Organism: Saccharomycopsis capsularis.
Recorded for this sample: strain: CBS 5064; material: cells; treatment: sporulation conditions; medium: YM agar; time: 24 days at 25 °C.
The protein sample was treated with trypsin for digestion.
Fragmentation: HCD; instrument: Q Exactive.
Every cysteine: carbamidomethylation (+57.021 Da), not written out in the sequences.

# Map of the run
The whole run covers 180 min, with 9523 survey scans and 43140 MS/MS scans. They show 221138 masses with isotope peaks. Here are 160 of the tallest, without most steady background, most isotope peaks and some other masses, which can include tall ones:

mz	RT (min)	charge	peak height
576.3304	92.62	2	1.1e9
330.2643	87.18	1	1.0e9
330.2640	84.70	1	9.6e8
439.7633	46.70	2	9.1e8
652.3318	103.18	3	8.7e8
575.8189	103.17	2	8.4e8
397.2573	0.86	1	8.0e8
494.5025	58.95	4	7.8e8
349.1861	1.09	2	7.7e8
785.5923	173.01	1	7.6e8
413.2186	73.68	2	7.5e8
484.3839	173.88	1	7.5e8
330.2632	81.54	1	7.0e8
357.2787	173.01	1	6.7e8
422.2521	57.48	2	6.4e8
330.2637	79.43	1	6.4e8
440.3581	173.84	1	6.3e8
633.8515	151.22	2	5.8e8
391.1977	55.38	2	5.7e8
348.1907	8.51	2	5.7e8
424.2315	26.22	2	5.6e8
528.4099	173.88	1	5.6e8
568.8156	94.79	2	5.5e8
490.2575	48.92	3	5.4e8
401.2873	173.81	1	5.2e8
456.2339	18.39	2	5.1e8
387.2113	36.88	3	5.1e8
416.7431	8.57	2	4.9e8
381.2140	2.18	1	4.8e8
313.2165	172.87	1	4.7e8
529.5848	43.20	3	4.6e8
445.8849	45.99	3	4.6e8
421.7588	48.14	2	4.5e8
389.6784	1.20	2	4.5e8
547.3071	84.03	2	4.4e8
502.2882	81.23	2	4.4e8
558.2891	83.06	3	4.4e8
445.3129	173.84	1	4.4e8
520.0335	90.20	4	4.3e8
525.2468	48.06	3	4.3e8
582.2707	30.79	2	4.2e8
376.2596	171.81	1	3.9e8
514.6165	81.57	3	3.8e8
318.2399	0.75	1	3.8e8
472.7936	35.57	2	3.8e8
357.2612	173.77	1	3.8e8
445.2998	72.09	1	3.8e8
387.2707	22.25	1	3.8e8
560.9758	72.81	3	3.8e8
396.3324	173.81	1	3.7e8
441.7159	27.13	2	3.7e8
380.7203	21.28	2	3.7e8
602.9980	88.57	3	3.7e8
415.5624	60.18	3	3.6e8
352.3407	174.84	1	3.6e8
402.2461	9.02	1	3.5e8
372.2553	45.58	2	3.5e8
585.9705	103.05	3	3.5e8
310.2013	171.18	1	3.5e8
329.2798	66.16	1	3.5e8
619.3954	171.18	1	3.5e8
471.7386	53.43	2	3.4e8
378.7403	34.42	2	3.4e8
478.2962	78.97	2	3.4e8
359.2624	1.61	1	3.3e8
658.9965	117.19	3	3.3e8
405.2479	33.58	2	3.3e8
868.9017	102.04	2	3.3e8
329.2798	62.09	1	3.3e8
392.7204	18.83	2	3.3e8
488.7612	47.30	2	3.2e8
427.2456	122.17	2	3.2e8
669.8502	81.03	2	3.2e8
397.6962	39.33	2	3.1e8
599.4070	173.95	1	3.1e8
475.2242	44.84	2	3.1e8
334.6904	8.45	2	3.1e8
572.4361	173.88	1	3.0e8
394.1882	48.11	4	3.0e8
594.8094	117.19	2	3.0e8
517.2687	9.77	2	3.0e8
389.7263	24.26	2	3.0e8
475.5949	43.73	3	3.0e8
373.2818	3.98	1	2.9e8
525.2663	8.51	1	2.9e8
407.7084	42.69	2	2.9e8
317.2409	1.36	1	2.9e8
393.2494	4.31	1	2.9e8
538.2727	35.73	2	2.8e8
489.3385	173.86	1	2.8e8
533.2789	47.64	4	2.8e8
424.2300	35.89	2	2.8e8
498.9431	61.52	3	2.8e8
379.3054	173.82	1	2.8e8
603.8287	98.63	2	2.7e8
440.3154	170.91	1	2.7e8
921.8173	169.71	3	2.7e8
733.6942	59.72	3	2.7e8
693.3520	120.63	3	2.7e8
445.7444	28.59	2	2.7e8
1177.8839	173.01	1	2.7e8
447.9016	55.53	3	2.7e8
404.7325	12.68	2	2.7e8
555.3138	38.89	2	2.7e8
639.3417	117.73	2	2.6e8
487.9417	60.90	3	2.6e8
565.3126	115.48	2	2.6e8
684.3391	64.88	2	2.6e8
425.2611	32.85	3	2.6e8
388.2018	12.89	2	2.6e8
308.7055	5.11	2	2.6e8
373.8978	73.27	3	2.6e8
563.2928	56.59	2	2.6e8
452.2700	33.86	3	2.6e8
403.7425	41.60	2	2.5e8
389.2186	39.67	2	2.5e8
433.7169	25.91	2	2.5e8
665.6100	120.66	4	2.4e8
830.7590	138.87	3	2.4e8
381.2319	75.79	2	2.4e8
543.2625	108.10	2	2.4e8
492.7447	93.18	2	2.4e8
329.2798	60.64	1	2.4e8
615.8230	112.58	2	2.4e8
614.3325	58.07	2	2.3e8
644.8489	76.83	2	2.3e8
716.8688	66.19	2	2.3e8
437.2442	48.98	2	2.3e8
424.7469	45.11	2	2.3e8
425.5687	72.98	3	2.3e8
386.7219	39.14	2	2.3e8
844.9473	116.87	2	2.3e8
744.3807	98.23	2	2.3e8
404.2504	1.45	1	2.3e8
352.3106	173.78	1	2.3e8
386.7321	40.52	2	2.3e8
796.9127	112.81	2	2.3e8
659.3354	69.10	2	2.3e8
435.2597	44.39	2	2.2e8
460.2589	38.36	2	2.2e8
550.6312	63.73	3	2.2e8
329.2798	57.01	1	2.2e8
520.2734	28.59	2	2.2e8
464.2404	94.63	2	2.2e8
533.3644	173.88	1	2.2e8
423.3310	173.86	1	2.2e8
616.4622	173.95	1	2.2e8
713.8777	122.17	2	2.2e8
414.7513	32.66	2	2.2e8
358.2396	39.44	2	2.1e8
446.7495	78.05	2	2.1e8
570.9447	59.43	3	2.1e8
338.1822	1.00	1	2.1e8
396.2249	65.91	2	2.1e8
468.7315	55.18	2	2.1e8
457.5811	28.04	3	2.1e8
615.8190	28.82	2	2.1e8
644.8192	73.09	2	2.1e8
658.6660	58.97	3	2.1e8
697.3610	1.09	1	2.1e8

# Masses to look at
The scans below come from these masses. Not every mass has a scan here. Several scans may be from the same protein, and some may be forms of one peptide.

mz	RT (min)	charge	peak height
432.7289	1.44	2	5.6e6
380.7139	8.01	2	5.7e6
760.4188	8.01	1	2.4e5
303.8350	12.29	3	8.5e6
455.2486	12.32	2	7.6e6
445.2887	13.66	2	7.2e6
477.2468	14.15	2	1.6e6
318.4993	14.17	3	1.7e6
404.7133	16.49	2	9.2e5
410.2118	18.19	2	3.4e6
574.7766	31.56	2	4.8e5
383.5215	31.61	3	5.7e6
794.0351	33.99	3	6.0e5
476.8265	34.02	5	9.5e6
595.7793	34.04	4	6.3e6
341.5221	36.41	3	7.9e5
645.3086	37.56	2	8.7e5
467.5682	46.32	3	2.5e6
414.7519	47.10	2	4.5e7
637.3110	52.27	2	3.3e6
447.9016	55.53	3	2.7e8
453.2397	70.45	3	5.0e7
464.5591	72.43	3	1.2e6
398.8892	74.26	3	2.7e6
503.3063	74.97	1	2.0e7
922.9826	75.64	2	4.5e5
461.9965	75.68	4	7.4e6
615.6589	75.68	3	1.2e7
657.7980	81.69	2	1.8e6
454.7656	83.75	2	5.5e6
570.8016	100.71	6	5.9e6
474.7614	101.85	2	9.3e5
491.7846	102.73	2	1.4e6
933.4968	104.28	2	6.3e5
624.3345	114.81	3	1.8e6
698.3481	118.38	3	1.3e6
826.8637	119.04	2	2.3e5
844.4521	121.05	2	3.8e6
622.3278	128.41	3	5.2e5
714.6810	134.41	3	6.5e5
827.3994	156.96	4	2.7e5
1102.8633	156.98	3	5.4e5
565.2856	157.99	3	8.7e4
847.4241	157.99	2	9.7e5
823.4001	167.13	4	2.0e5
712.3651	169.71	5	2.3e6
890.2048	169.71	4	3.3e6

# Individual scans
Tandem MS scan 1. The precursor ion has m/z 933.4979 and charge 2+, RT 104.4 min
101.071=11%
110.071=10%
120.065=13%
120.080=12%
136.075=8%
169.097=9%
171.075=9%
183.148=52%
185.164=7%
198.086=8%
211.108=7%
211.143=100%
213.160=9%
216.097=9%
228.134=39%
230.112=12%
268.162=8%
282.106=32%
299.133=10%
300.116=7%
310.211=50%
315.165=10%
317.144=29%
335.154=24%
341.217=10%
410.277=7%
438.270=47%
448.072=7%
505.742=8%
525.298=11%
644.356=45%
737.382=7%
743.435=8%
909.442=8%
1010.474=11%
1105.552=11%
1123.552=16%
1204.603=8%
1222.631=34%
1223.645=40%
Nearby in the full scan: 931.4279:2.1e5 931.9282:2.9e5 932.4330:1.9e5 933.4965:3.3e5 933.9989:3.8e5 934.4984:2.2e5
Explained peaks:
y_1: 120.065
y_3: 335.154
y_6: 644.356
y_7: 743.435
b_8: 737.382
b_10: 909.442
b_11: 1010.474
b_11^2: 505.742
b_12: 1123.552
b_13: 1222.631
y_3-H2O: 317.144
b_5-H2O: 438.270
b_12-H2O: 1105.552
b_13-H2O: 1204.603
int. IVP: 310.211
int. VQS: 315.165
int. LVQ: 341.217
int. PLVQS: 525.298
Q immonium: 101.071
H immonium: 110.071
b_13 iso1: 1223.645
Peptide: ISVVGGHSGDTIVPLVQST
Match confidence: strong, 90%

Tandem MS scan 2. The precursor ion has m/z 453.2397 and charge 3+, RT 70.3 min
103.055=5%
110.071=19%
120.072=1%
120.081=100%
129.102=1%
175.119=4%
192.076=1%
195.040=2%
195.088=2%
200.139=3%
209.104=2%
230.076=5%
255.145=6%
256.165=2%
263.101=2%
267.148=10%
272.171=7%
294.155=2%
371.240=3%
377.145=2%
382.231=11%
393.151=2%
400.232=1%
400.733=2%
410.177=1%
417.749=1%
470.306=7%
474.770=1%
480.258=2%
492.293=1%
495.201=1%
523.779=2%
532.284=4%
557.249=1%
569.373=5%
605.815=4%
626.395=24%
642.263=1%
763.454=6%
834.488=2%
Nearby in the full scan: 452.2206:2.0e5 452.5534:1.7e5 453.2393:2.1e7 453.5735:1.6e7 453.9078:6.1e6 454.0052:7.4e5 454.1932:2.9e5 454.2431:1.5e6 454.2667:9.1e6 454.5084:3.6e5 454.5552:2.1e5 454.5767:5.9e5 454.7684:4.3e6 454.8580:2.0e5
Explained peaks:
y_1: 175.119
y_2: 272.171
y_3: 371.240
y_4: 470.306
y_5: 569.373
y_6: 626.395
y_7: 763.454
y_7^2: 382.231
y_8: 834.488
y_8^2: 417.749
y_9^2: 474.770
y_10^2: 532.284
y_11^2: 605.815
y_2-NH3: 255.145
a_2: 267.148
int. HG: 195.088
int. AH: 209.104
int. DN: 230.076
int. GVV: 256.165
int. FD: 263.101
int. HGV: 294.155
int. FDN: 377.145
H immonium: 110.071
F immonium: 120.081
Peptide: FFDNAHGVVVPR
Match confidence: very strong, 99%

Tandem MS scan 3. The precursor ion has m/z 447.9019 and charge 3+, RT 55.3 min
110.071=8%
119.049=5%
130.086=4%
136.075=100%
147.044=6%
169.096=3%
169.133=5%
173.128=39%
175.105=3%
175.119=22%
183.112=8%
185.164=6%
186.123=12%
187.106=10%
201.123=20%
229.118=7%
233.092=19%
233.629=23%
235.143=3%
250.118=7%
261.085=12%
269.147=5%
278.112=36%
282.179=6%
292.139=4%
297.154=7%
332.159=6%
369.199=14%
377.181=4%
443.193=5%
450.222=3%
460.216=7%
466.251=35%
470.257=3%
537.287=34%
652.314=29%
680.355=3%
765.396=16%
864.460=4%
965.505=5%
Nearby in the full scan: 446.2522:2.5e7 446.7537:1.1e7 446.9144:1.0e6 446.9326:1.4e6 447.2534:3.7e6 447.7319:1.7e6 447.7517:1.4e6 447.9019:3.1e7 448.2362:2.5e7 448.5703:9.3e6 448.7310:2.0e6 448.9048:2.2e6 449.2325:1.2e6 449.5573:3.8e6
Explained peaks:
y_1: 175.119
y_3: 369.199
y_4: 466.251
y_4^2: 233.629
y_5: 537.287
y_5^2: 269.147
y_6: 652.314
y_7: 765.396
y_8: 864.460
y_9: 965.505
b_2: 278.112
b_3: 377.181
b_2-NH3: 261.085
b_4-H2O: 460.216
a_2: 250.118
int. AP: 169.096
int. VT-CO: 173.128
int. VT-H2O: 183.112
int. VT: 201.123
int. ID: 229.118
int. PGH: 292.139
H immonium: 110.071
Y immonium: 136.075
Peptide: YNVTVIDAPGHR
Match confidence: very strong, 99%

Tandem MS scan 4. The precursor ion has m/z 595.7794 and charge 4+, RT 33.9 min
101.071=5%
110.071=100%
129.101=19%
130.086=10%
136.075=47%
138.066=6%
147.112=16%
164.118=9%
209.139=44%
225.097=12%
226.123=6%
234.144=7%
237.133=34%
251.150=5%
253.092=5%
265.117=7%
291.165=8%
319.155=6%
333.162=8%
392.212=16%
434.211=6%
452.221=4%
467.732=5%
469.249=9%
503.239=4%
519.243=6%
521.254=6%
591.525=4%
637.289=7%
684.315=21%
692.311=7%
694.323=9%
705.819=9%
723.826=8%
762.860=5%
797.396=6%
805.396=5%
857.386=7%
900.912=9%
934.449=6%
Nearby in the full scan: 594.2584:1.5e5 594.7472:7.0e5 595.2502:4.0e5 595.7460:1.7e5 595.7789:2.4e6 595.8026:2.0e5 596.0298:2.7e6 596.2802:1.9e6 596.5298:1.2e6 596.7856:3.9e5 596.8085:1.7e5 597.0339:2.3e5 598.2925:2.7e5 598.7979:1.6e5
Explained peaks:
y_1: 147.112
y_2: 234.144
y_3: 291.165
y_4: 392.212
y_5: 521.254
y_6: 684.315
y_7: 797.396
y_8: 934.449
y_8^2: 467.732
y_11^2: 637.289
y_12^2: 705.819
y_16^2: 900.912
b_2: 237.133
b_4: 452.221
b_6^2: 319.155
b_7: 694.323
b_8: 857.386
b_13^2: 723.826
y_1-H2O: 129.101
y_1-NH3: 130.086
y_5-H2O: 503.239
b_3-H2O: 333.162
b_4-H2O: 434.211
a_2: 209.139
prec-NH3^4: 591.525
int. HS: 225.097
int. LH: 251.150
int. HD: 253.092
Q immonium: 101.071
H immonium: 110.071
Y immonium: 136.075
Peptide: HVNTQGGYLHSHDHLYETGSK
Match confidence: very strong, 99%

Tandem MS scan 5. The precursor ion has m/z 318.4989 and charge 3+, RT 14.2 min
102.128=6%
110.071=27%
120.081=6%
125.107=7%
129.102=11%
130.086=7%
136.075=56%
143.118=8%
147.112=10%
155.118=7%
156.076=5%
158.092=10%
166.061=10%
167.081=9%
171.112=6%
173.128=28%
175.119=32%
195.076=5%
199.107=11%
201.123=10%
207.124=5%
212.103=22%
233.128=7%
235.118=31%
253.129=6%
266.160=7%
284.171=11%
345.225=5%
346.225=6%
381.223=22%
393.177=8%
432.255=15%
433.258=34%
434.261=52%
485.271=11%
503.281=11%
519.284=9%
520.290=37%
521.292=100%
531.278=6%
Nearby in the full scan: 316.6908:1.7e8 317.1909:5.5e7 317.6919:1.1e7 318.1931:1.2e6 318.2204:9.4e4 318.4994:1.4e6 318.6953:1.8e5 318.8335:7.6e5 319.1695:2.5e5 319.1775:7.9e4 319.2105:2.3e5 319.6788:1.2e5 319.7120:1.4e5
Explained peaks:
y_1: 147.112
y_2: 284.171
y_3: 381.223
b_2: 199.107
y_1-H2O: 129.102
y_1-NH3: 130.086
y_2-H2O: 266.160
b_4-NH3: 393.177
a_2: 171.112
H immonium: 110.071
Y immonium: 136.075
Peptide: TPNPYPHK
Match confidence: very strong, 98%

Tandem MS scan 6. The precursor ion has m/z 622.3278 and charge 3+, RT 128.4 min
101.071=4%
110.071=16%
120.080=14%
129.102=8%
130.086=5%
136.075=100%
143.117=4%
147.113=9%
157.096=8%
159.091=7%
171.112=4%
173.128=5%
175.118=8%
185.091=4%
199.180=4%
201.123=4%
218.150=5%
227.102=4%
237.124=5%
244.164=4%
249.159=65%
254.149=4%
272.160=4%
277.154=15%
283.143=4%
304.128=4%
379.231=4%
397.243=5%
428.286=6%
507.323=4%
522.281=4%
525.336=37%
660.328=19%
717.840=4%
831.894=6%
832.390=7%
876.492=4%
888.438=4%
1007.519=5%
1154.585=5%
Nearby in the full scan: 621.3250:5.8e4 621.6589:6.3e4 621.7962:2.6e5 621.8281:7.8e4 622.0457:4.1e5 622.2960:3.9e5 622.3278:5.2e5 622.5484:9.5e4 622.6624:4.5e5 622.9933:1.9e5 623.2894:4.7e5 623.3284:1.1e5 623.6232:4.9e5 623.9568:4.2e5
Explained peaks:
y_1: 147.113
y_2: 218.150
y_4: 428.286
y_5: 525.336
y_8: 876.492
b_2: 277.154
b_12^2: 717.840
y_1-H2O: 129.102
y_1-NH3: 130.086
y_2-NH3: 201.123
a_2: 249.159
int. LG-CO: 143.117
int. LG: 171.112
int. PPLA: 379.231
H immonium: 110.071
F immonium: 120.080
Y immonium: 136.075
Peptide: YILGNFFMDVHPPLAK at M+3
Match confidence: strong, 95%
Competing matches: YILGN(deam)FFMDVHPPLAK at M+2 [very weak, 5%]

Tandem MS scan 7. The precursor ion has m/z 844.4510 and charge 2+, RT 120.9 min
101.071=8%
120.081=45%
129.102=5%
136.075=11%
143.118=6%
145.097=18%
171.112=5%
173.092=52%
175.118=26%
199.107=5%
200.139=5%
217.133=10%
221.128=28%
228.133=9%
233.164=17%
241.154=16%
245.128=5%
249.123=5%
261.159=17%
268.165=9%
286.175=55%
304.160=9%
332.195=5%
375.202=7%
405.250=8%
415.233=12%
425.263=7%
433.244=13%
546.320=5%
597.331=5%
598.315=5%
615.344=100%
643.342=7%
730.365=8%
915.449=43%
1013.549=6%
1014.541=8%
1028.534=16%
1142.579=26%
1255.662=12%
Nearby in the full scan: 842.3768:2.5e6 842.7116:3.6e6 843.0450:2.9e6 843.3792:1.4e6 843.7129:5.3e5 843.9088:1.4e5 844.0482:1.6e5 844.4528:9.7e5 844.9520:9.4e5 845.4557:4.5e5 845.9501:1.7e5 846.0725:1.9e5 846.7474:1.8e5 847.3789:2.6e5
Explained peaks:
y_1: 175.118
y_2: 304.160
y_5: 615.344
y_6: 730.365
y_8: 915.449
y_9: 1028.534
y_10: 1142.579
y_11: 1255.662
b_2: 173.092
b_3: 286.175
b_4: 433.244
y_5-H2O: 597.331
y_5-NH3: 598.315
b_3-H2O: 268.165
b_4-H2O: 415.233
b_6-NH3: 643.342
a_2: 145.097
a_4: 405.250
int. PT-CO: 171.112
int. PT: 199.107
int. LN-CO: 200.139
int. LN: 228.133
int. LF-CO: 233.164
int. LF: 261.159
int. ALF: 332.195
int. FLN: 375.202
F immonium: 120.081
Peptide: TALFLNLANDPTIER
Match confidence: very strong, 99%

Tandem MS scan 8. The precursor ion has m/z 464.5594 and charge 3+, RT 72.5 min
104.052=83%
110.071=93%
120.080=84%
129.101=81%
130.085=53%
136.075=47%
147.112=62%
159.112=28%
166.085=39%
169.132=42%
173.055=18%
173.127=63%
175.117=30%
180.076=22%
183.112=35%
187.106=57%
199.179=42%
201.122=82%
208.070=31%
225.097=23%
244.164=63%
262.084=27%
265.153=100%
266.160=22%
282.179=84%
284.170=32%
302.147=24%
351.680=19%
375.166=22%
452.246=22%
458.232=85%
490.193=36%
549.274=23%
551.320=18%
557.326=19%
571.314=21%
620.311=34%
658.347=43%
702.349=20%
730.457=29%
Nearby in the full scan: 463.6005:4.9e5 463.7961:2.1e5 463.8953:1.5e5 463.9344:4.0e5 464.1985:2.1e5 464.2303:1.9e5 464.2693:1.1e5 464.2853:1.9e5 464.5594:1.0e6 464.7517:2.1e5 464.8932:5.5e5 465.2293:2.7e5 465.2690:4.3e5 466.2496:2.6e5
Explained peaks:
y_1: 147.112
y_2: 284.170
y_4: 458.232
y_5: 571.314
y_6: 658.347
y_1-H2O: 129.101
y_1-NH3: 130.085
y_2-H2O: 266.160
int. NIDM(ox): 490.193
M immonium: 104.052
H immonium: 110.071
Peptide: LNIDM(ox)MSISSHK
Match confidence: weak, 45%
Competing matches: LNIDMM(ox)SISSHK [weak, 40%]

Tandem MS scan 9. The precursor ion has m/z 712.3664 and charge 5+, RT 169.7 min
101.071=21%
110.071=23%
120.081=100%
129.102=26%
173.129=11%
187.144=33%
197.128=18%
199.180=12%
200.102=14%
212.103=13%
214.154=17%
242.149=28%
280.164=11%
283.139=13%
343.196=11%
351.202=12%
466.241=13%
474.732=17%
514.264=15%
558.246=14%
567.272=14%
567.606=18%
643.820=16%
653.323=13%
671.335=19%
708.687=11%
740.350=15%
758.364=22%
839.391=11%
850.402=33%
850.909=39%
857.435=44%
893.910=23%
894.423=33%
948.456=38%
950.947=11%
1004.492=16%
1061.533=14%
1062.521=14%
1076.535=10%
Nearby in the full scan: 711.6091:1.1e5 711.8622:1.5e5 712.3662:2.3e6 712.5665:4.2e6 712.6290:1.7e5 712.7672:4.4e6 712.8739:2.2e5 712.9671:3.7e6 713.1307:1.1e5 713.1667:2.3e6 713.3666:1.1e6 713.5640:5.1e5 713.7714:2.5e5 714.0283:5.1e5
Explained peaks:
y_3: 351.202
y_4: 514.264
y_8: 948.456
y_8^2: 474.732
y_9: 1061.533
y_14^2: 850.402
y_14^3: 567.272
y_15^2: 893.910
b_6: 558.246
b_7: 671.335
b_8: 758.364
b_9: 857.435
b_10: 1004.492
y_1-H2O: 129.102
b_7-H2O: 653.323
b_8-H2O: 740.350
int. QI-CO: 214.154
int. QI: 242.149
int. QIT: 343.196
Q immonium: 101.071
H immonium: 110.071
F immonium: 120.081
y_14^3 iso1: 567.606
y_14^2 iso1: 850.909
Peptide: KGGEGELSVFAKQITLLSPCLHMLPAEHYGFK
Match confidence: strong, 90%

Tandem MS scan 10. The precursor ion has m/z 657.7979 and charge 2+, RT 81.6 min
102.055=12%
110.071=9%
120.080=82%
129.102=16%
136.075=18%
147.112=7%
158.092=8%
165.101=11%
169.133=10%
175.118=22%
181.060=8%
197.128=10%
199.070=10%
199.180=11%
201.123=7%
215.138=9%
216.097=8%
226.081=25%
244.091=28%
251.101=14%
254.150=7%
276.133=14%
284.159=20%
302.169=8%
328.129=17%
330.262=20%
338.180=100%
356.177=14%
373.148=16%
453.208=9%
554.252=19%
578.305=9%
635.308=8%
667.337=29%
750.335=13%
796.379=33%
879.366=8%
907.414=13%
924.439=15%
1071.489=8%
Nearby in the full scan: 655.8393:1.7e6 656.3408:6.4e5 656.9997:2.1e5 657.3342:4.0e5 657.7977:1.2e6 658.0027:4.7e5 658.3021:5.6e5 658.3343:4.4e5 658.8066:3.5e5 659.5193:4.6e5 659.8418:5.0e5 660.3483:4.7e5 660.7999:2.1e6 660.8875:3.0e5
Explained peaks:
y_1: 175.118
y_2: 338.180
y_3: 453.208
y_4: 554.252
y_5: 667.337
y_6: 796.379
y_7: 924.439
b_2: 244.091
y_1-NH3: 158.092
y_7-NH3: 907.414
b_2-H2O: 226.081
b_3-H2O: 373.148
a_1: 102.055
a_2: 216.097
int. LT-H2O: 197.128
int. LT: 215.138
int. FQ: 276.133
F immonium: 120.080
Y immonium: 136.075
Peptide: ENFQELTDYR
Match confidence: very strong, 99%

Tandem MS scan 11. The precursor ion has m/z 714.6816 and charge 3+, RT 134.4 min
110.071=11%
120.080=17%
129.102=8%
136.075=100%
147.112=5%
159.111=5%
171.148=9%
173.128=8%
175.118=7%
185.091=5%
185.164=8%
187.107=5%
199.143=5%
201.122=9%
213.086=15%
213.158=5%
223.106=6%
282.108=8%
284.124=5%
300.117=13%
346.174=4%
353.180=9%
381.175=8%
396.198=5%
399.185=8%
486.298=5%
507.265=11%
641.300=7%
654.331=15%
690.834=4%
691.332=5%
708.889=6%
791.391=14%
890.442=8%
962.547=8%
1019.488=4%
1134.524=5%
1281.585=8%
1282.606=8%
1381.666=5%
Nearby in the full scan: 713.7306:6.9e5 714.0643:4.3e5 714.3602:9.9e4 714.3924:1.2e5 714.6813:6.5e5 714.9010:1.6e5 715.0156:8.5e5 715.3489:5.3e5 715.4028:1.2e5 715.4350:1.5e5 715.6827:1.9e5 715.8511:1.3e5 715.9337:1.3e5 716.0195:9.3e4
Explained peaks:
y_1: 175.118
y_5: 507.265
y_6: 654.331
y_7: 791.391
y_7^2: 396.198
y_10: 1134.524
y_11: 1281.585
y_11^2: 641.300
y_12^2: 690.834
b_2: 201.122
b_3-H2O: 346.174
a_2: 173.128
int. SV-CO: 159.111
int. VV-CO: 171.148
int. PD-CO: 185.091
int. SV: 187.107
int. VV: 199.143
int. PD: 213.086
int. PDS-H2O: 282.108
int. PDS: 300.117
int. PDSV: 399.185
H immonium: 110.071
F immonium: 120.080
Y immonium: 136.075
y_12^2 iso1: 691.332
Peptide: LSYPDSVVFDEVHFGGFAR
Match confidence: very strong, 99%

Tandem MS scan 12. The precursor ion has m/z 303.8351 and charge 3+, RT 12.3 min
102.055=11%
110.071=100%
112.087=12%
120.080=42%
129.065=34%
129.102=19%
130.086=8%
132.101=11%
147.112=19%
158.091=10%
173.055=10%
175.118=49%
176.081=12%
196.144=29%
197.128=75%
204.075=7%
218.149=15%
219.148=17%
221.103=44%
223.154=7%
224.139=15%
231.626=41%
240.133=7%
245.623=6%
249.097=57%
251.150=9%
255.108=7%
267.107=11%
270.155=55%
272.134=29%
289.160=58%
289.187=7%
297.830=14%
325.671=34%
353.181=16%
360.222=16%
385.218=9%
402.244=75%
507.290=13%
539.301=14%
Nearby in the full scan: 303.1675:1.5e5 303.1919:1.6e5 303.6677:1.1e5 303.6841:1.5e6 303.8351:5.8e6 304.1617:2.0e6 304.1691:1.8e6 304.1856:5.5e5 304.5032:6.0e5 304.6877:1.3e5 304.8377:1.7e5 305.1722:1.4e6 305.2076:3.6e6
Explained peaks:
y_1: 175.118
y_2: 289.160
y_3: 402.244
y_4: 539.301
y_4^2: 270.155
y_1-NH3: 158.091
y_2-NH3: 272.134
y_3-NH3: 385.218
y_5-H2O^2: 325.671
b_2-H2O: 224.139
b_3-H2O: 353.181
b_4-H2O^2: 245.623
prec-H2O^3: 297.830
int. HL-CO: 223.154
int. EH-H2O: 249.097
int. HL: 251.150
int. EH: 267.107
E immonium: 102.055
H immonium: 110.071
R-NH3 immonium: 112.087
Peptide: QIEHLNR
Match confidence: very strong, 99%

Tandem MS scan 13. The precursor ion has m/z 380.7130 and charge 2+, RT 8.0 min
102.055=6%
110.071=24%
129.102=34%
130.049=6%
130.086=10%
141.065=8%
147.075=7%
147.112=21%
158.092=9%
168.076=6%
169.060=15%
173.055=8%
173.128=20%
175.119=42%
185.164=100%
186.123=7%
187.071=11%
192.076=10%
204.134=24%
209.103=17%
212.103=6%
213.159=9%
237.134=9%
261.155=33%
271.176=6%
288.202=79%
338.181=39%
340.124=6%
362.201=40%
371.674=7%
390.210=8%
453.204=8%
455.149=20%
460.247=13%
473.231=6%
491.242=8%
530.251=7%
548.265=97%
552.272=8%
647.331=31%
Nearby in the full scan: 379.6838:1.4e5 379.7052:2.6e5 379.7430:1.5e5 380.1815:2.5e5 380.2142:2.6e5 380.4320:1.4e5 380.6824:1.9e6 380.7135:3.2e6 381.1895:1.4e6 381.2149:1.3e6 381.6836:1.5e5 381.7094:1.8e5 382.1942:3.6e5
Explained peaks:
y_1: 147.112
y_2: 204.134
y_3: 261.155
y_4: 362.201
y_5: 491.242
y_6: 548.265
y_7: 647.331
b_2: 213.159
y_1-H2O: 129.102
y_1-NH3: 130.086
y_2-H2O: 186.123
y_5-H2O: 473.231
y_6-H2O: 530.251
a_2: 185.164
int. GE-H2O: 169.060
int. GE: 187.071
E immonium: 102.055
Peptide: IVGETGGK
Match confidence: very strong, 99%

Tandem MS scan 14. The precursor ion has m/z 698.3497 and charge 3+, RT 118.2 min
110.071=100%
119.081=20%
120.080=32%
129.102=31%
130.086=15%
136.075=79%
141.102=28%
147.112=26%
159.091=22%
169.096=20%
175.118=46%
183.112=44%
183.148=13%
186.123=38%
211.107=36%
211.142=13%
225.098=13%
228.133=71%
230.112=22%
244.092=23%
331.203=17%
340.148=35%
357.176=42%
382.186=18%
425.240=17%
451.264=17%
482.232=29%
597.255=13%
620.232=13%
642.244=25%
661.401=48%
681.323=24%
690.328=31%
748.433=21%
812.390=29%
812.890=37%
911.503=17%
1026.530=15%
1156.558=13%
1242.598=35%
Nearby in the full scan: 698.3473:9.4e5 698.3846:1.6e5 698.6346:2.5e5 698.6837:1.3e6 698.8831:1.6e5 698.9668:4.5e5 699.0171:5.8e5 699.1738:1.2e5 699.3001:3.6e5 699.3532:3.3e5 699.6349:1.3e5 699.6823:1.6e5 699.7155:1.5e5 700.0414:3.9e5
Explained peaks:
y_1: 175.118
y_3: 451.264
y_5: 661.401
y_5^2: 331.203
y_6: 748.433
y_7: 911.503
y_8: 1026.530
y_10: 1242.598
y_11^2: 690.328
y_13^2: 812.390
b_2: 228.133
b_3: 357.176
y_11-H2O^2: 681.323
b_2-NH3: 211.107
b_3-NH3: 340.148
b_14-H2O^2: 812.890
int. LP-CO: 183.148
int. LP: 211.142
int. HS: 225.098
int. NE: 244.092
int. PFH: 382.186
H immonium: 110.071
F immonium: 120.080
Y immonium: 136.075
Peptide: LNELPFHSEDYSPLLYR
Match confidence: very strong, 99%

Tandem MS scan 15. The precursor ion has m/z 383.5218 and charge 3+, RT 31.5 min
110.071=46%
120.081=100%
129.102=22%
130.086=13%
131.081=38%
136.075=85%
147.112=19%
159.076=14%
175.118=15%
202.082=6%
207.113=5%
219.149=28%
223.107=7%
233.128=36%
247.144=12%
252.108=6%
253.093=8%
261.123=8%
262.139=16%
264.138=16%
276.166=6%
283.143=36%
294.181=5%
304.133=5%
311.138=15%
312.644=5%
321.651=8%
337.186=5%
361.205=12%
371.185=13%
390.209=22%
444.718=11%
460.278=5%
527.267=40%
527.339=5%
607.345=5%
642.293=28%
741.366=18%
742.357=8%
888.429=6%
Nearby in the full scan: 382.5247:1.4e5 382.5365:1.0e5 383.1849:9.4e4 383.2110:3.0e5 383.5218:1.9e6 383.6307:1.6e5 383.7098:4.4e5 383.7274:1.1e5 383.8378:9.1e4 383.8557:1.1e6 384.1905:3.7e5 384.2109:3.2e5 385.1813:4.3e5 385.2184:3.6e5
Explained peaks:
y_1: 175.118
y_2: 276.166
y_3: 390.209
y_4: 527.267
y_4^2: 264.138
y_5: 642.293
y_5^2: 321.651
y_6: 741.366
y_6^2: 371.185
y_7: 888.429
y_7^2: 444.718
b_2: 261.123
y_5-H2O^2: 312.644
a_2: 233.128
int. FV-CO: 219.149
int. FV: 247.144
int. HN: 252.108
int. DH: 253.093
int. YF-CO: 283.143
int. YF: 311.138
H immonium: 110.071
F immonium: 120.081
Y immonium: 136.075
Peptide: PYFVDHNTR
Match confidence: very strong, 99%

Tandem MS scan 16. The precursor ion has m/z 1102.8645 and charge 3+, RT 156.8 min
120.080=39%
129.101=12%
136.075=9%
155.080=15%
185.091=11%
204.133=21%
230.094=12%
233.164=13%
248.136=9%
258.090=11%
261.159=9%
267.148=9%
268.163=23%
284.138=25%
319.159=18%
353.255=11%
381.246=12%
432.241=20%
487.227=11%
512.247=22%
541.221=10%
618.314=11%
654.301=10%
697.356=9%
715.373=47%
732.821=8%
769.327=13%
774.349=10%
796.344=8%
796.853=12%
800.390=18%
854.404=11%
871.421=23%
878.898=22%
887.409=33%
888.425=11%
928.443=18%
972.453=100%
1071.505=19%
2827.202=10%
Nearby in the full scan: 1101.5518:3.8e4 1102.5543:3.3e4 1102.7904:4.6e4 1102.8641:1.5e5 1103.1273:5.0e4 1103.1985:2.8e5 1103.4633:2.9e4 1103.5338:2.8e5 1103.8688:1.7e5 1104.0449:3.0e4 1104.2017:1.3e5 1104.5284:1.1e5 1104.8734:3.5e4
Explained peaks:
y_2: 204.133
y_3: 319.159
y_4: 432.241
y_5: 618.314
y_6: 715.373
y_8: 972.453
y_9: 1071.505
b_2: 155.080
b_3: 268.163
b_4: 381.246
b_8: 800.390
b_9: 871.421
b_10: 928.443
y_1-H2O: 129.101
y_6-H2O: 697.356
b_9-NH3: 854.404
int. PC-CO: 230.094
int. FI-CO: 233.164
int. PC: 258.090
int. FI: 261.159
int. PW: 284.138
int. PWLD: 512.247
int. PCPW: 541.221
int. PCPWL: 654.301
int. PCPWLD: 769.327
F immonium: 120.080
Peptide: PGLLSM(ox)ANAGPNTNGSQFFITTVPCPWLDGK
Match confidence: strong, 90%

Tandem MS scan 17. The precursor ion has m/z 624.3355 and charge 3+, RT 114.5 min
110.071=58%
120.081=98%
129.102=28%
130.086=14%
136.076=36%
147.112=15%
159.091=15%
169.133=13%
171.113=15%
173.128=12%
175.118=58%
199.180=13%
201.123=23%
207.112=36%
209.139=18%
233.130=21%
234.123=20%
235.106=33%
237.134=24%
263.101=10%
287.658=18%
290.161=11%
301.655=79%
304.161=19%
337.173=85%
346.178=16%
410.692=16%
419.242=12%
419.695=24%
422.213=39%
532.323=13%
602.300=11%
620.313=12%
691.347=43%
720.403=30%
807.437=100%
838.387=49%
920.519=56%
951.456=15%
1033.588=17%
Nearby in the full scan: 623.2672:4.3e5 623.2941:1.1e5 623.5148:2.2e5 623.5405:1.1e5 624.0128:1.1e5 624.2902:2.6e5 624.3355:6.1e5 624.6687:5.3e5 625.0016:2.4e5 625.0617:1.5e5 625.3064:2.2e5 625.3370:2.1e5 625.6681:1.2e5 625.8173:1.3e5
Explained peaks: no assignments
Peptide: no reliable match

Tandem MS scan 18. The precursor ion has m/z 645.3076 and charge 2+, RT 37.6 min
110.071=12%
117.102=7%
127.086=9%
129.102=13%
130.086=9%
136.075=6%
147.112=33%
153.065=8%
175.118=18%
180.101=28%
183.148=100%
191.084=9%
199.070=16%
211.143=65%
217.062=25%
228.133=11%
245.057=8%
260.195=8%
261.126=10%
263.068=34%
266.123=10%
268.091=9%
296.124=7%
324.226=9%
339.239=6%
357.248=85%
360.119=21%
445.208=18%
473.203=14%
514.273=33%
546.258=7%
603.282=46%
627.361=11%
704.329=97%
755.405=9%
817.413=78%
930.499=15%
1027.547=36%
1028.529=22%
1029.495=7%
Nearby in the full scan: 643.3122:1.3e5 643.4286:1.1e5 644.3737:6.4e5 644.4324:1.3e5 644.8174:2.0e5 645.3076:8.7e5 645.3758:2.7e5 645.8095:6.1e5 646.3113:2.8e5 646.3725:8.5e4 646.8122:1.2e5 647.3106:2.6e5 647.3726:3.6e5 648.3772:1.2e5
Explained peaks:
y_1: 175.118
y_5: 546.258
y_6: 603.282
y_7: 704.329
y_8: 817.413
y_9: 930.499
y_10: 1027.547
y_10^2: 514.273
b_2: 263.068
b_3: 360.119
b_4: 473.203
b_2-CH4SO: 199.070
b_2-H2O: 245.057
b_3-CH4SO: 296.124
a_4: 445.208
int. PI-CO: 183.148
int. PI: 211.143
int. PII: 324.226
Peptide: M(ox)DPIITGGGQER
Match confidence: very strong, 99%

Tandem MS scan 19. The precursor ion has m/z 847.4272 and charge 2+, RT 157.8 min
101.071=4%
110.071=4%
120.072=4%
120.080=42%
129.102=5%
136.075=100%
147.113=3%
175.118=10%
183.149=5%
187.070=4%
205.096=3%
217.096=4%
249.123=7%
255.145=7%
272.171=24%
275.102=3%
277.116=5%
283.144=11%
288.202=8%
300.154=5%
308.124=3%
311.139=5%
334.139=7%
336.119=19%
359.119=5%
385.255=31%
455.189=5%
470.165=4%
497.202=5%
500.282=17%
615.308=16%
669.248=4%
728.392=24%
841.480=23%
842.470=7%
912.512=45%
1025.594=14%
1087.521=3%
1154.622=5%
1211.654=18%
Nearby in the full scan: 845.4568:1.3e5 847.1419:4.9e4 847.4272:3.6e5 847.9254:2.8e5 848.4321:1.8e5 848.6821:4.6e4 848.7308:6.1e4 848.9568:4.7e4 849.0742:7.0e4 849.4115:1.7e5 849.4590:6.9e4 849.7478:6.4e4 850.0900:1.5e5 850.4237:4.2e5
Explained peaks:
y_1: 175.118
y_2: 272.171
y_3: 385.255
y_4: 500.282
y_5: 615.308
y_6: 728.392
y_7: 841.480
y_8: 912.512
y_9: 1025.594
y_11: 1211.654
b_3: 336.119
b_6: 669.248
y_2-NH3: 255.145
a_3: 308.124
int. GE: 187.070
int. FG: 205.096
int. YF-CO: 283.144
int. GEI: 300.154
int. YF: 311.139
int. FGE: 334.139
int. YFGE: 497.202
F immonium: 120.080
Y immonium: 136.075
Peptide: GDYFGEIALLN(deam)DLPR
Match confidence: very strong, 99%

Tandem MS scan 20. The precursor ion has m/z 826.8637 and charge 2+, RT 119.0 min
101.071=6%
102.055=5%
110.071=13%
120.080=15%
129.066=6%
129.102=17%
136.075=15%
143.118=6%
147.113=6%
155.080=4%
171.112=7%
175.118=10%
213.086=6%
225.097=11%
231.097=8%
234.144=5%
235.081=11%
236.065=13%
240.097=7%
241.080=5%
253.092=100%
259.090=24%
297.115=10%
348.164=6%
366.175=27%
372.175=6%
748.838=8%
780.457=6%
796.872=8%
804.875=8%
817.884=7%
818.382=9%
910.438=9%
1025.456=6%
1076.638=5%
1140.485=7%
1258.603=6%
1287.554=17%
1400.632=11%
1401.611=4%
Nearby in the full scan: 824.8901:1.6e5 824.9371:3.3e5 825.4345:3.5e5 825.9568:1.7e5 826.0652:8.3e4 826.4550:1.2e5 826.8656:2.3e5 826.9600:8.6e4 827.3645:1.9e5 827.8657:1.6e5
Explained peaks:
y_1: 175.118
y_7: 910.438
y_8: 1025.456
y_9: 1140.485
y_10: 1287.554
y_11: 1400.632
b_2: 253.092
b_3: 366.175
b_2-H2O: 235.081
b_3-H2O: 348.164
a_2: 225.097
Q immonium: 101.071
E immonium: 102.055
H immonium: 110.071
F immonium: 120.080
Y immonium: 136.075
Peptide: DHIFDDAYQEIMR
Match confidence: strong, 90%

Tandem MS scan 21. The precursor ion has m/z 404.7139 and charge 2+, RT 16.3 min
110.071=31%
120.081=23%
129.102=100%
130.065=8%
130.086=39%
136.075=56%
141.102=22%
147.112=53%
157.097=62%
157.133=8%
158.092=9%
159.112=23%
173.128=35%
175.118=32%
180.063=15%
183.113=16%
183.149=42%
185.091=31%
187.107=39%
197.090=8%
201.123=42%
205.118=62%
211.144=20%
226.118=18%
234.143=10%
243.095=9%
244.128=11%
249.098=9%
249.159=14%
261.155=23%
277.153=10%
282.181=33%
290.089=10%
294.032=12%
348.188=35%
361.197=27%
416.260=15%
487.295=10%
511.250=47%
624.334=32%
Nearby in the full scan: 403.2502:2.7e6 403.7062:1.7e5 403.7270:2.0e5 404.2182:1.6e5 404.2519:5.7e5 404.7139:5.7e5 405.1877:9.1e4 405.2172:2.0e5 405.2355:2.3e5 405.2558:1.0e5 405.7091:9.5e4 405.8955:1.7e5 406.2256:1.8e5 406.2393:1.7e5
Explained peaks:
y_1: 147.112
y_2: 261.155
y_3: 348.188
y_4: 511.250
y_6^2: 361.197
b_2: 201.123
y_1-H2O: 129.102
y_1-NH3: 130.086
y_2-NH3: 244.128
b_2-H2O: 183.113
a_2: 173.128
Y immonium: 136.075
Peptide: SLPYSNK
Match confidence: strong, 95%

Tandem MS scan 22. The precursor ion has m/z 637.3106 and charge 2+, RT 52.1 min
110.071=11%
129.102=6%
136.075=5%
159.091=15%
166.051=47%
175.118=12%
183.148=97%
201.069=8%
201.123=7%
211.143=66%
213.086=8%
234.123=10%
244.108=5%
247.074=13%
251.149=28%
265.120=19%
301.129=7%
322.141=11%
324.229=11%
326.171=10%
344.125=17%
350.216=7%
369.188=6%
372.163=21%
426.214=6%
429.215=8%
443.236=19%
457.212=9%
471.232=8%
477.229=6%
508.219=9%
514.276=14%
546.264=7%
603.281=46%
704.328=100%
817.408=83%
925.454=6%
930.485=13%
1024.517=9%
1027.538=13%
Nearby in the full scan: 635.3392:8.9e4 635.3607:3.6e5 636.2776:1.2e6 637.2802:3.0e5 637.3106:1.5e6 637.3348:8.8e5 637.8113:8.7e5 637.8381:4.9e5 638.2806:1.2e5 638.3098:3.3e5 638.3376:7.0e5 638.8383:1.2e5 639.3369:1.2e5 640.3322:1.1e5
Against scan 18, the neutral mass is about 15.99 Da lighter. Recurring here: that scan's y_1, y_5, y_6, y_7, y_8, y_9, y_10 and y_10^2. Moved by the same mass: scan 18's b_2 to 247.074, b_3 to 344.125, b_4 to 457.212.
Explained peaks:
y_1: 175.118
y_5: 546.264
y_6: 603.281
y_7: 704.328
y_8: 817.408
y_9: 930.485
y_10: 1027.538
y_10^2: 514.276
b_2: 247.074
b_3: 344.125
b_4: 457.212
y_4-H2O: 471.232
a_4: 429.215
int. PI-CO: 183.148
int. PI: 211.143
int. DP: 213.086
int. PII: 324.229
int. DPI: 326.171
Peptide: MDPIITGGGQER
Match confidence: very strong, 99%

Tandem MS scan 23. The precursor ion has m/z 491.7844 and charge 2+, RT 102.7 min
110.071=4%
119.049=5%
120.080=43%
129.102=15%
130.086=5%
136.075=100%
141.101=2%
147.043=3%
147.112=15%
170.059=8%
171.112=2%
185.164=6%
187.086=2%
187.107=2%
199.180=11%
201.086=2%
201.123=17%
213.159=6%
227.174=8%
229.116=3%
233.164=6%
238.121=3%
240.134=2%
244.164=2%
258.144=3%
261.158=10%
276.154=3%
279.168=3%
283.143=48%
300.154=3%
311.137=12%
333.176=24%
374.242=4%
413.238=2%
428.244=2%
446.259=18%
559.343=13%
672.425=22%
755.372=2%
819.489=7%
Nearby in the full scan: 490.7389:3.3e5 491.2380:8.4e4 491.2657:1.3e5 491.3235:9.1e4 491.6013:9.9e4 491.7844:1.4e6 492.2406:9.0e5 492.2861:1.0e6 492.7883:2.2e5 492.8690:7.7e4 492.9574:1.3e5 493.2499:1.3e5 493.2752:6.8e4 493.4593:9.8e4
Explained peaks:
y_1: 147.112
y_2: 276.154
y_3: 333.176
y_4: 446.259
y_5: 559.343
y_6: 672.425
y_7: 819.489
b_2: 311.137
y_1-H2O: 129.102
y_1-NH3: 130.086
y_2-H2O: 258.144
y_4-H2O: 428.244
a_2: 283.143
int. IG: 171.112
int. LL-CO: 199.180
int. LL: 227.174
int. FL-CO: 233.164
int. FL: 261.158
int. IGE: 300.154
int. FLL: 374.242
int. LIGE: 413.238
F immonium: 120.080
Y immonium: 136.075
Peptide: YFLLIGEK
Match confidence: very strong, 99%

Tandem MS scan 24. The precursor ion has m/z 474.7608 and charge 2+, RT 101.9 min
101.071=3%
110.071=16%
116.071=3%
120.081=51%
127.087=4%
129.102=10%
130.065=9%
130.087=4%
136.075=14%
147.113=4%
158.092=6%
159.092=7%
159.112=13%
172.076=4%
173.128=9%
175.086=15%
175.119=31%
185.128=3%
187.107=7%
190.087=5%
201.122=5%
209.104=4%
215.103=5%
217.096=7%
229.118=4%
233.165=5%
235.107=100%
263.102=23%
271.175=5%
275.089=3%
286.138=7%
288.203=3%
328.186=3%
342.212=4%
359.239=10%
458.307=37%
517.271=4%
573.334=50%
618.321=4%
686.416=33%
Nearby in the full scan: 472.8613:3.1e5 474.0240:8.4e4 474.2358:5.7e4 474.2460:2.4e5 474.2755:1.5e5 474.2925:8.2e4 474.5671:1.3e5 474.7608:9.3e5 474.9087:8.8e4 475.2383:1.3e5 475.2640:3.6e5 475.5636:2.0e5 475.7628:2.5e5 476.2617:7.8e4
Explained peaks:
y_1: 175.119
y_2: 288.203
y_3: 359.239
y_4: 458.307
y_5: 573.334
y_6: 686.416
b_2: 263.102
y_1-NH3: 158.092
y_2-NH3: 271.175
y_3-NH3: 342.212
a_2: 235.107
int. AI: 185.128
int. DV-CO: 187.107
int. ID-CO: 201.122
int. DV: 215.103
int. ID: 229.118
int. DVA: 286.138
int. IDV: 328.186
F immonium: 120.081
Peptide: DFIDVAIR
Match confidence: very strong, 99%

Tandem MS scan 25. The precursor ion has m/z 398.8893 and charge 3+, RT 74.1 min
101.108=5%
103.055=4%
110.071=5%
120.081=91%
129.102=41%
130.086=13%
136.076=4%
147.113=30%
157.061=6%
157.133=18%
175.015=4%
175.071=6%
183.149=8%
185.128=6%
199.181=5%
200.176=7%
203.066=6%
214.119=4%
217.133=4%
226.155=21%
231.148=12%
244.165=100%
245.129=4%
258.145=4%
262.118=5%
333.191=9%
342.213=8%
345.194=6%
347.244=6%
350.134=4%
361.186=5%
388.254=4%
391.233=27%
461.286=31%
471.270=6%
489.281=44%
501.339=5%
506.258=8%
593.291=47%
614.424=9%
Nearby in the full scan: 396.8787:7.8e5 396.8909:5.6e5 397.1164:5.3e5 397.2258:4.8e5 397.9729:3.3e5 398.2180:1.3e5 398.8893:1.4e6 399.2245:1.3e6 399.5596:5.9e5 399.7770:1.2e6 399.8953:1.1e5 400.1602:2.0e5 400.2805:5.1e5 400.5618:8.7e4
Explained peaks: no assignments
Peptide: no peptide assigned

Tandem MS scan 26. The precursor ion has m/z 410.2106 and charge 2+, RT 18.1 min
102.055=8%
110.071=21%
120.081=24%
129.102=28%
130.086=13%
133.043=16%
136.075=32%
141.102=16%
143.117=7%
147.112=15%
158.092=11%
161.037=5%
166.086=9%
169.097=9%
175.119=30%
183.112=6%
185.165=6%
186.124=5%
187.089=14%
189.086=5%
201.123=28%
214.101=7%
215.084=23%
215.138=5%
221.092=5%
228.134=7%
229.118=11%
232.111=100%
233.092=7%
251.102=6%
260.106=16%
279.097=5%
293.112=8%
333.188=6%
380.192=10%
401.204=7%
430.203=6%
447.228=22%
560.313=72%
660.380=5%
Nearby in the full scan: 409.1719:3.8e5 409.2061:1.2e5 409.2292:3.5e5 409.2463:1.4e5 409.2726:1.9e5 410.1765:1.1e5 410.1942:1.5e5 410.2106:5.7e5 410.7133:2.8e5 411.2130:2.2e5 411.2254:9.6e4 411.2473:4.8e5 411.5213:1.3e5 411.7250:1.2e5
Explained peaks:
y_1: 175.119
y_3: 333.188
y_4: 447.228
y_5: 560.313
b_2: 260.106
y_1-NH3: 158.092
y_4-NH3: 430.203
a_1: 133.043
a_2: 232.111
prec-H2O^2: 401.204
int. LN: 228.134
Peptide: CVLNSAR
Match confidence: very strong, 98%

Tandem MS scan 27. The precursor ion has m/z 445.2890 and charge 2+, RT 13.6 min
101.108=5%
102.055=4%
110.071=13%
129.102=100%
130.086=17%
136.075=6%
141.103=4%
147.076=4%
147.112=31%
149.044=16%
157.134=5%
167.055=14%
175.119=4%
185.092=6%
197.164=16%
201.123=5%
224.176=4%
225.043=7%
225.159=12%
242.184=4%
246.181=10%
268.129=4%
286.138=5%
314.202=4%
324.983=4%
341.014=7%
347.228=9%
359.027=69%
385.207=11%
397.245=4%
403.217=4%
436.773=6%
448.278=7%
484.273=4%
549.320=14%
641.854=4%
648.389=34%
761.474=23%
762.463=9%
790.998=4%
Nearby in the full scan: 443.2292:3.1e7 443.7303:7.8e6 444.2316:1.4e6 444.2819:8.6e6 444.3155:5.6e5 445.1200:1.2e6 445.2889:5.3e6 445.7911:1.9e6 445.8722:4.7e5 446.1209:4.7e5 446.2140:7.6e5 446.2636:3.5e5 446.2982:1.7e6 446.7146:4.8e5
Explained peaks:
y_1: 147.112
y_2: 246.181
y_3: 347.228
y_4: 448.278
y_5: 549.320
y_6: 648.389
y_7: 761.474
b_2: 242.184
y_1-H2O: 129.102
y_1-NH3: 130.086
b_2-H2O: 224.176
b_2-NH3: 225.159
a_1: 101.108
prec-NH3^2: 436.773
int. VTTT: 403.217
Peptide: KLVTTTVK
Match confidence: very strong, 99%

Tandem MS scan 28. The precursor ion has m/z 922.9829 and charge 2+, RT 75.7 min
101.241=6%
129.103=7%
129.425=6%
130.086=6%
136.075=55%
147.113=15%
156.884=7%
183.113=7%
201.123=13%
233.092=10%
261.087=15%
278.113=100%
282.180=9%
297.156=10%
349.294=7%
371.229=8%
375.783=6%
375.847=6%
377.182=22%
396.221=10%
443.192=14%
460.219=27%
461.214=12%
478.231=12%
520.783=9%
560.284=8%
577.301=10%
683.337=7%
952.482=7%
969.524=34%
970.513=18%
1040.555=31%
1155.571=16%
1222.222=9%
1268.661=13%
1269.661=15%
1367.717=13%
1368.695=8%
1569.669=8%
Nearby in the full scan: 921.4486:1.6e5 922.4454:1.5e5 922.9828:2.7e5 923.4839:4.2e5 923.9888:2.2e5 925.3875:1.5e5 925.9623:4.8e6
Relative to scan 3, the neutral mass is about 503.27 Da heavier. Shared peaks include scan 3's b_2 and b_3. Moved by the same mass, divided by the ion's charge: scan 3's y_4 to 969.524 (y_8 here), y_5 to 1040.555 (y_9 here), y_5^2 to 520.783 (y_9^2 here), y_6 to 1155.571 (y_10 here), y_7 to 1268.661 (y_11 here).
Explained peaks:
y_1: 147.113
y_8: 969.524
y_9: 1040.555
y_9^2: 520.783
y_10: 1155.571
y_11: 1268.661
y_12: 1367.717
b_2: 278.113
b_3: 377.182
b_4: 478.231
b_5: 577.301
y_1-H2O: 129.103
y_1-NH3: 130.086
y_8-NH3: 952.482
b_2-NH3: 261.087
b_4-H2O: 460.219
int. VT-H2O: 183.113
int. VT: 201.123
Y immonium: 136.075
y_11 iso1: 1269.661
Peptide: YNVTVIDAPGHRDFIK
Match confidence: very strong, 99%

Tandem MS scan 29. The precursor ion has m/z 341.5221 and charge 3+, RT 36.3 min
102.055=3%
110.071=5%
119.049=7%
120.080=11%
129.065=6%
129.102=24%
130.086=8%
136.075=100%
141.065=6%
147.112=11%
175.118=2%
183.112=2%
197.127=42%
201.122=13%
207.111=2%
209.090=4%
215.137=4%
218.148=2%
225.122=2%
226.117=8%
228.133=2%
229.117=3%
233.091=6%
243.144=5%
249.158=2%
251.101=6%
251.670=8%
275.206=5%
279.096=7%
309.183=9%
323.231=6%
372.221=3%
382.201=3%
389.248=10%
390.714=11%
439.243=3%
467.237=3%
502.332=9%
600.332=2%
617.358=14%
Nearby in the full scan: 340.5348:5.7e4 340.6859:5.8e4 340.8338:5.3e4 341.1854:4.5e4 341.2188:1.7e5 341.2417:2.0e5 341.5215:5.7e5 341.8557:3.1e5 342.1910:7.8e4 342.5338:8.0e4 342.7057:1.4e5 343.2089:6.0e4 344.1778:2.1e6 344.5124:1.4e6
Explained peaks:
y_1: 147.112
y_2: 275.206
y_3: 389.248
y_4: 502.332
y_4^2: 251.670
y_5: 617.358
y_5^2: 309.183
y_6^2: 390.714
y_1-H2O: 129.102
y_1-NH3: 130.086
y_3-NH3: 372.221
y_5-NH3: 600.332
y_6-NH3^2: 382.201
b_2-H2O: 225.122
a_1: 102.055
a_2: 215.137
int. DL-CO: 201.122
int. LN: 228.133
int. DL: 229.117
int. NK: 243.144
int. YD-CO: 251.101
int. YD: 279.096
Y immonium: 136.075
Peptide: ELYDLNKK
Match confidence: very strong, 99%

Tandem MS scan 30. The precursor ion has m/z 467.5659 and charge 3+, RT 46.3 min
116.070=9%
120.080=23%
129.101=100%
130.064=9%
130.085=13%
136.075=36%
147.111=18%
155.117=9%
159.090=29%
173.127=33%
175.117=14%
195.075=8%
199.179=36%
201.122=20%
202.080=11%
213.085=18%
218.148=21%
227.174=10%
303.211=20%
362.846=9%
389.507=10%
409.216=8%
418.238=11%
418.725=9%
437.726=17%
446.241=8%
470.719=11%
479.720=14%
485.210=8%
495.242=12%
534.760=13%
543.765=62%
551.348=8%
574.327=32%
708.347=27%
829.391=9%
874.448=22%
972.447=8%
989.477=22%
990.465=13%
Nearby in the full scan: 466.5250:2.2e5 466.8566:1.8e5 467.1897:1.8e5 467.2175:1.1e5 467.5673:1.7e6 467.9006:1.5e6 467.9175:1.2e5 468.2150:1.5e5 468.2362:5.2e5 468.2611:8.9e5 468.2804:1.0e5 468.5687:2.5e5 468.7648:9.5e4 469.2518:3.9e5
Explained peaks:
y_1: 147.111
y_2: 303.211
y_3: 418.238
y_5: 574.327
y_7^2: 409.216
y_8: 874.448
y_8^2: 437.726
y_9: 989.477
y_9^2: 495.242
y_10^2: 543.765
y_10^3: 362.846
b_2: 201.122
y_1-H2O: 129.101
y_1-NH3: 130.085
y_9-NH3: 972.447
y_10-H2O^2: 534.760
a_2: 173.127
int. SN: 202.080
int. PN(deam): 213.085
W immonium: 159.090
Peptide: LSNPN(deam)GGWGVDRK
Match confidence: very strong, 99%

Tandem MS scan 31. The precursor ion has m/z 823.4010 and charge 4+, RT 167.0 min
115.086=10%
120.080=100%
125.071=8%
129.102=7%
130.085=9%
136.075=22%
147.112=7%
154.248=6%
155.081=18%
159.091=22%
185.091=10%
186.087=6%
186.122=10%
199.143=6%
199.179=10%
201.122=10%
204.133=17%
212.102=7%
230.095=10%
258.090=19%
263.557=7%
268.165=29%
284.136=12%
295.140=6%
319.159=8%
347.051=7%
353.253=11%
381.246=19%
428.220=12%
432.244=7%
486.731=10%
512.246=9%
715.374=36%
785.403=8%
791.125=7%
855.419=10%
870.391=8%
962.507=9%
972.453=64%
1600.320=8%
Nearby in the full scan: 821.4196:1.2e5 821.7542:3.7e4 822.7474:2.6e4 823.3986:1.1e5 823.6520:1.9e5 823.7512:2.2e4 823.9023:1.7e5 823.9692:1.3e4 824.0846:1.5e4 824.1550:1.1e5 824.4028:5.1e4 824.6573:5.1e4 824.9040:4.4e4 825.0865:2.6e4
Against scan 16, the neutral mass is about 16.00 Da lighter. Recurring here: that scan's b_2, b_3, b_4, y_2, y_3, y_4, y_6 and y_8.
Explained peaks:
y_1: 147.112
y_2: 204.133
y_3: 319.159
y_4: 432.244
y_6: 715.374
y_8: 972.453
y_8^2: 486.731
b_2: 155.081
b_3: 268.165
b_4: 381.246
y_1-H2O: 129.102
y_1-NH3: 130.085
y_2-H2O: 186.122
a_4: 353.253
int. AN: 186.087
int. LS: 201.122
int. PN: 212.102
int. PC-CO: 230.095
int. PC: 258.090
int. PW: 284.136
int. FF: 295.140
int. PWLD: 512.246
F immonium: 120.080
W immonium: 159.091
Peptide: PGLLSMANAGPNTNGSQFFITTVPCPWLDGK
Match confidence: strong, 90%

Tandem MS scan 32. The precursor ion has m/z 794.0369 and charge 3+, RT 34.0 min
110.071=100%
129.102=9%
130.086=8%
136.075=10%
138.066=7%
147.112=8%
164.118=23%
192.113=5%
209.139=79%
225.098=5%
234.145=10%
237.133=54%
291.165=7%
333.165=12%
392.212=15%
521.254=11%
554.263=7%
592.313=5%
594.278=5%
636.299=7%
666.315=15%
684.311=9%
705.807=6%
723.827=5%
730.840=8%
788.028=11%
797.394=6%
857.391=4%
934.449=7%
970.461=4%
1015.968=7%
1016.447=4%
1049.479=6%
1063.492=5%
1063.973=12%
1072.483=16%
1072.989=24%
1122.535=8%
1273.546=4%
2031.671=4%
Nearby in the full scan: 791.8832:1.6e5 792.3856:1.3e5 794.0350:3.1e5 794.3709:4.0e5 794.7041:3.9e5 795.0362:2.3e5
The same neutral mass as scan 4, at another charge and at about the same time. Recurring here: that scan's y_2, y_3, y_4, y_5, y_6, y_7, y_8 and y_12^2.
Explained peaks:
y_1: 147.112
y_2: 234.145
y_3: 291.165
y_4: 392.212
y_5: 521.254
y_6: 684.311
y_7: 797.394
y_8: 934.449
y_9: 1049.479
y_12^2: 705.807
y_19^2: 1072.483
b_2: 237.133
b_8: 857.391
b_9: 970.461
b_10^2: 554.263
b_12^2: 666.315
b_13^2: 723.827
y_1-H2O: 129.102
y_1-NH3: 130.086
y_19-H2O^2: 1063.492
y_19-NH3^2: 1063.973
b_3-H2O: 333.165
a_2: 209.139
prec-H2O^3: 788.028
int. HS: 225.098
H immonium: 110.071
Y immonium: 136.075
y_19^2 iso1: 1072.989
Peptide: HVNTQGGYLHSHDHLYETGSK
Match confidence: very strong, 99%

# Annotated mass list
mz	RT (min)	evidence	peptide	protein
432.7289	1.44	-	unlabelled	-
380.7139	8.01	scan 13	IVGETGGK	Multifunctional fusion protein (A0AAV5QNI9)
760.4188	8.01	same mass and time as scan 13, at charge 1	IVGETGGK	Multifunctional fusion protein (A0AAV5QNI9)
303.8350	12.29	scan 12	QIEHLNR	UTP--glucose-1-phosphate uridylyltransferase (A0AAV5QXC7)
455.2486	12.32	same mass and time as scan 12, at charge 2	QIEHLNR	UTP--glucose-1-phosphate uridylyltransferase (A0AAV5QXC7)
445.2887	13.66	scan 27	KLVTTTVK	Snd3 protein (A0AAV5QLU8)
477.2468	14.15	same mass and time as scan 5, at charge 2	TPNPYPHK	Lysine--tRNA ligase (A0AAV5QQV0)
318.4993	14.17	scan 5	TPNPYPHK	Lysine--tRNA ligase (A0AAV5QQV0)
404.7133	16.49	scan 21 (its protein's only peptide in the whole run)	SLPYSNK	histidine kinase (A0AAV5QFJ3) (rests on one peptide)
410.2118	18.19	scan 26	CVLNSAR	Cysteine desulfurase, mitochondrial (A0AAV5QQF2)
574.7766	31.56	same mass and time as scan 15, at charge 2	PYFVDHNTR	E3 ubiquitin-protein ligase (A0AAV5QGQ2)
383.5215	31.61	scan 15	PYFVDHNTR	E3 ubiquitin-protein ligase (A0AAV5QGQ2)
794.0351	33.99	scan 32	HVNTQGGYLHSHDHLYETGSK	Dolichyl-phosphate-mannose--protein mannosyltransferase (A0AAV5QMK5)
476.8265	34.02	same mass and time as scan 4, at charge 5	HVNTQGGYLHSHDHLYETGSK	Dolichyl-phosphate-mannose--protein mannosyltransferase (A0AAV5QMK5)
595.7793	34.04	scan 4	HVNTQGGYLHSHDHLYETGSK	Dolichyl-phosphate-mannose--protein mannosyltransferase (A0AAV5QMK5)
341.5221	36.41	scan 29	ELYDLNKK	Vacuolar proton pump subunit B (A0AAV5QN39)
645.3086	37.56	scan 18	M(ox)DPIITGGGQER	Cysteine desulfurase, mitochondrial (A0AAV5QQF2)
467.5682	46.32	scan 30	LSNPN(deam)GGWGVDRK	Ribosomal 60S subunit protein L7A (A0AAV5QD89)
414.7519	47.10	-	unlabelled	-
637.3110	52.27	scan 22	MDPIITGGGQER	Cysteine desulfurase, mitochondrial (A0AAV5QQF2)
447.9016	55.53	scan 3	YNVTVIDAPGHR	Elongation factor 1-alpha (A0AAV5QFD5)
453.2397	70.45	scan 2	FFDNAHGVVVPR	UTP--glucose-1-phosphate uridylyltransferase (A0AAV5QXC7)
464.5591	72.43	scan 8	LNIDM(ox)MSISSHK (site uncertain)	Cysteine desulfurase, mitochondrial (A0AAV5QQF2)
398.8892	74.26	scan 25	unlabelled	-
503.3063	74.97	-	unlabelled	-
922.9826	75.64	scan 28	YNVTVIDAPGHRDFIK	Elongation factor 1-alpha (A0AAV5QFD5)
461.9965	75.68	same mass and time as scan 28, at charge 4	YNVTVIDAPGHRDFIK	Elongation factor 1-alpha (A0AAV5QFD5)
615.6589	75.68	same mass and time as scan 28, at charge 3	YNVTVIDAPGHRDFIK	Elongation factor 1-alpha (A0AAV5QFD5)
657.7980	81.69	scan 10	ENFQELTDYR	Multifunctional fusion protein (A0AAV5QNI9)
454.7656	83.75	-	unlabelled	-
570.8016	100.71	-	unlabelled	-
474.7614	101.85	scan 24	DFIDVAIR	Small ribosomal subunit protein uS3 (A0AAV5QRY9)
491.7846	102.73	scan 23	YFLLIGEK	ATPase domain-containing protein (A0AAV5QT88)
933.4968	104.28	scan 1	ISVVGGHSGDTIVPLVQST	Malate dehydrogenase (A0AAV5QK26)
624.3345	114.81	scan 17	unlabelled	-
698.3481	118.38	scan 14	LNELPFHSEDYSPLLYR	Vacuolar transporter chaperone (A0AAV5QTX1)
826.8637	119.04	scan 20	DHIFDDAYQEIMR	E3 ubiquitin-protein ligase (A0AAV5QGQ2)
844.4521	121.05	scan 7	TALFLNLANDPTIER	Vacuolar proton pump subunit B (A0AAV5QN39)
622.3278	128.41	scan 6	YILGNFFMDVHPPLAK at M+3	Dolichyl-phosphate-mannose--protein mannosyltransferase (A0AAV5QMK5)
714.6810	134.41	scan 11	LSYPDSVVFDEVHFGGFAR	Dolichyl-phosphate-mannose--protein mannosyltransferase (A0AAV5QMK5)
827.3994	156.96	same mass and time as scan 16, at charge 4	PGLLSM(ox)ANAGPNTNGSQFFITTVPCPWLDGK	Peptidyl-prolyl cis-trans isomerase (A0AAV5QJB2)
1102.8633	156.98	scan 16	PGLLSM(ox)ANAGPNTNGSQFFITTVPCPWLDGK	Peptidyl-prolyl cis-trans isomerase (A0AAV5QJB2)
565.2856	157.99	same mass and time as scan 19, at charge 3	GDYFGEIALLN(deam)DLPR	cAMP-dependent protein kinase regulatory subunit (A0AAV5QI04)
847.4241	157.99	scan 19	GDYFGEIALLN(deam)DLPR	cAMP-dependent protein kinase regulatory subunit (A0AAV5QI04)
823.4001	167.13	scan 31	PGLLSMANAGPNTNGSQFFITTVPCPWLDGK	Peptidyl-prolyl cis-trans isomerase (A0AAV5QJB2)
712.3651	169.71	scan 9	KGGEGELSVFAKQITLLSPCLHMLPAEHYGFK	Lysine--tRNA ligase (A0AAV5QQV0)
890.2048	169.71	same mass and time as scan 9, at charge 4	KGGEGELSVFAKQITLLSPCLHMLPAEHYGFK	Lysine--tRNA ligase (A0AAV5QQV0)

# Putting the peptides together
- Scans 2 and 12: 2 peptides of UTP--glucose-1-phosphate uridylyltransferase (DASC09_060970, A0AAV5QXC7, Saccharomycopsis crataegensis). These scans cover residues 145-151 and 375-386 of its 504 residues.
- Scans 3 and 28: 2 peptides of Elongation factor 1-alpha (DASC09_009800, A0AAV5QFD5, Saccharomycopsis crataegensis). These scans cover residues 85-100 of its 459 residues.
- Scans 4, 6, 11 and 32: 3 peptides of Dolichyl-phosphate-mannose--protein mannosyltransferase (DASC09_027230, A0AAV5QMK5, Saccharomycopsis crataegensis). These scans cover residues 85-103, 105-120 and 354-374 of its 835 residues.
- Scans 5 and 9: 2 peptides of Lysine--tRNA ligase (DASC09_045030, A0AAV5QQV0, Saccharomycopsis crataegensis). These scans cover residues 86-93 and 188-219 of its 581 residues.
- Scans 7 and 29: 2 peptides of Vacuolar proton pump subunit B (DASC09_032800, A0AAV5QN39, Saccharomycopsis crataegensis). These scans cover residues 9-16 and 240-254 of its 510 residues.
- Scans 8, 18, 22 and 26: 3 peptides of Cysteine desulfurase, mitochondrial (DASC09_043380, A0AAV5QQF2, Saccharomycopsis crataegensis). These scans cover residues 173-179, 262-273 and 293-304 of its 471 residues.
- Scans 10 and 13: 2 peptides of Multifunctional fusion protein (DASC09_034610, A0AAV5QNI9, Saccharomycopsis crataegensis). These scans cover residues 382-389 and 622-631 of its 637 residues.
- Scans 15 and 20: 2 peptides of E3 ubiquitin-protein ligase (DASC09_006830, A0AAV5QGQ2, Saccharomycopsis crataegensis). These scans cover residues 318-326 and 432-444 of its 779 residues.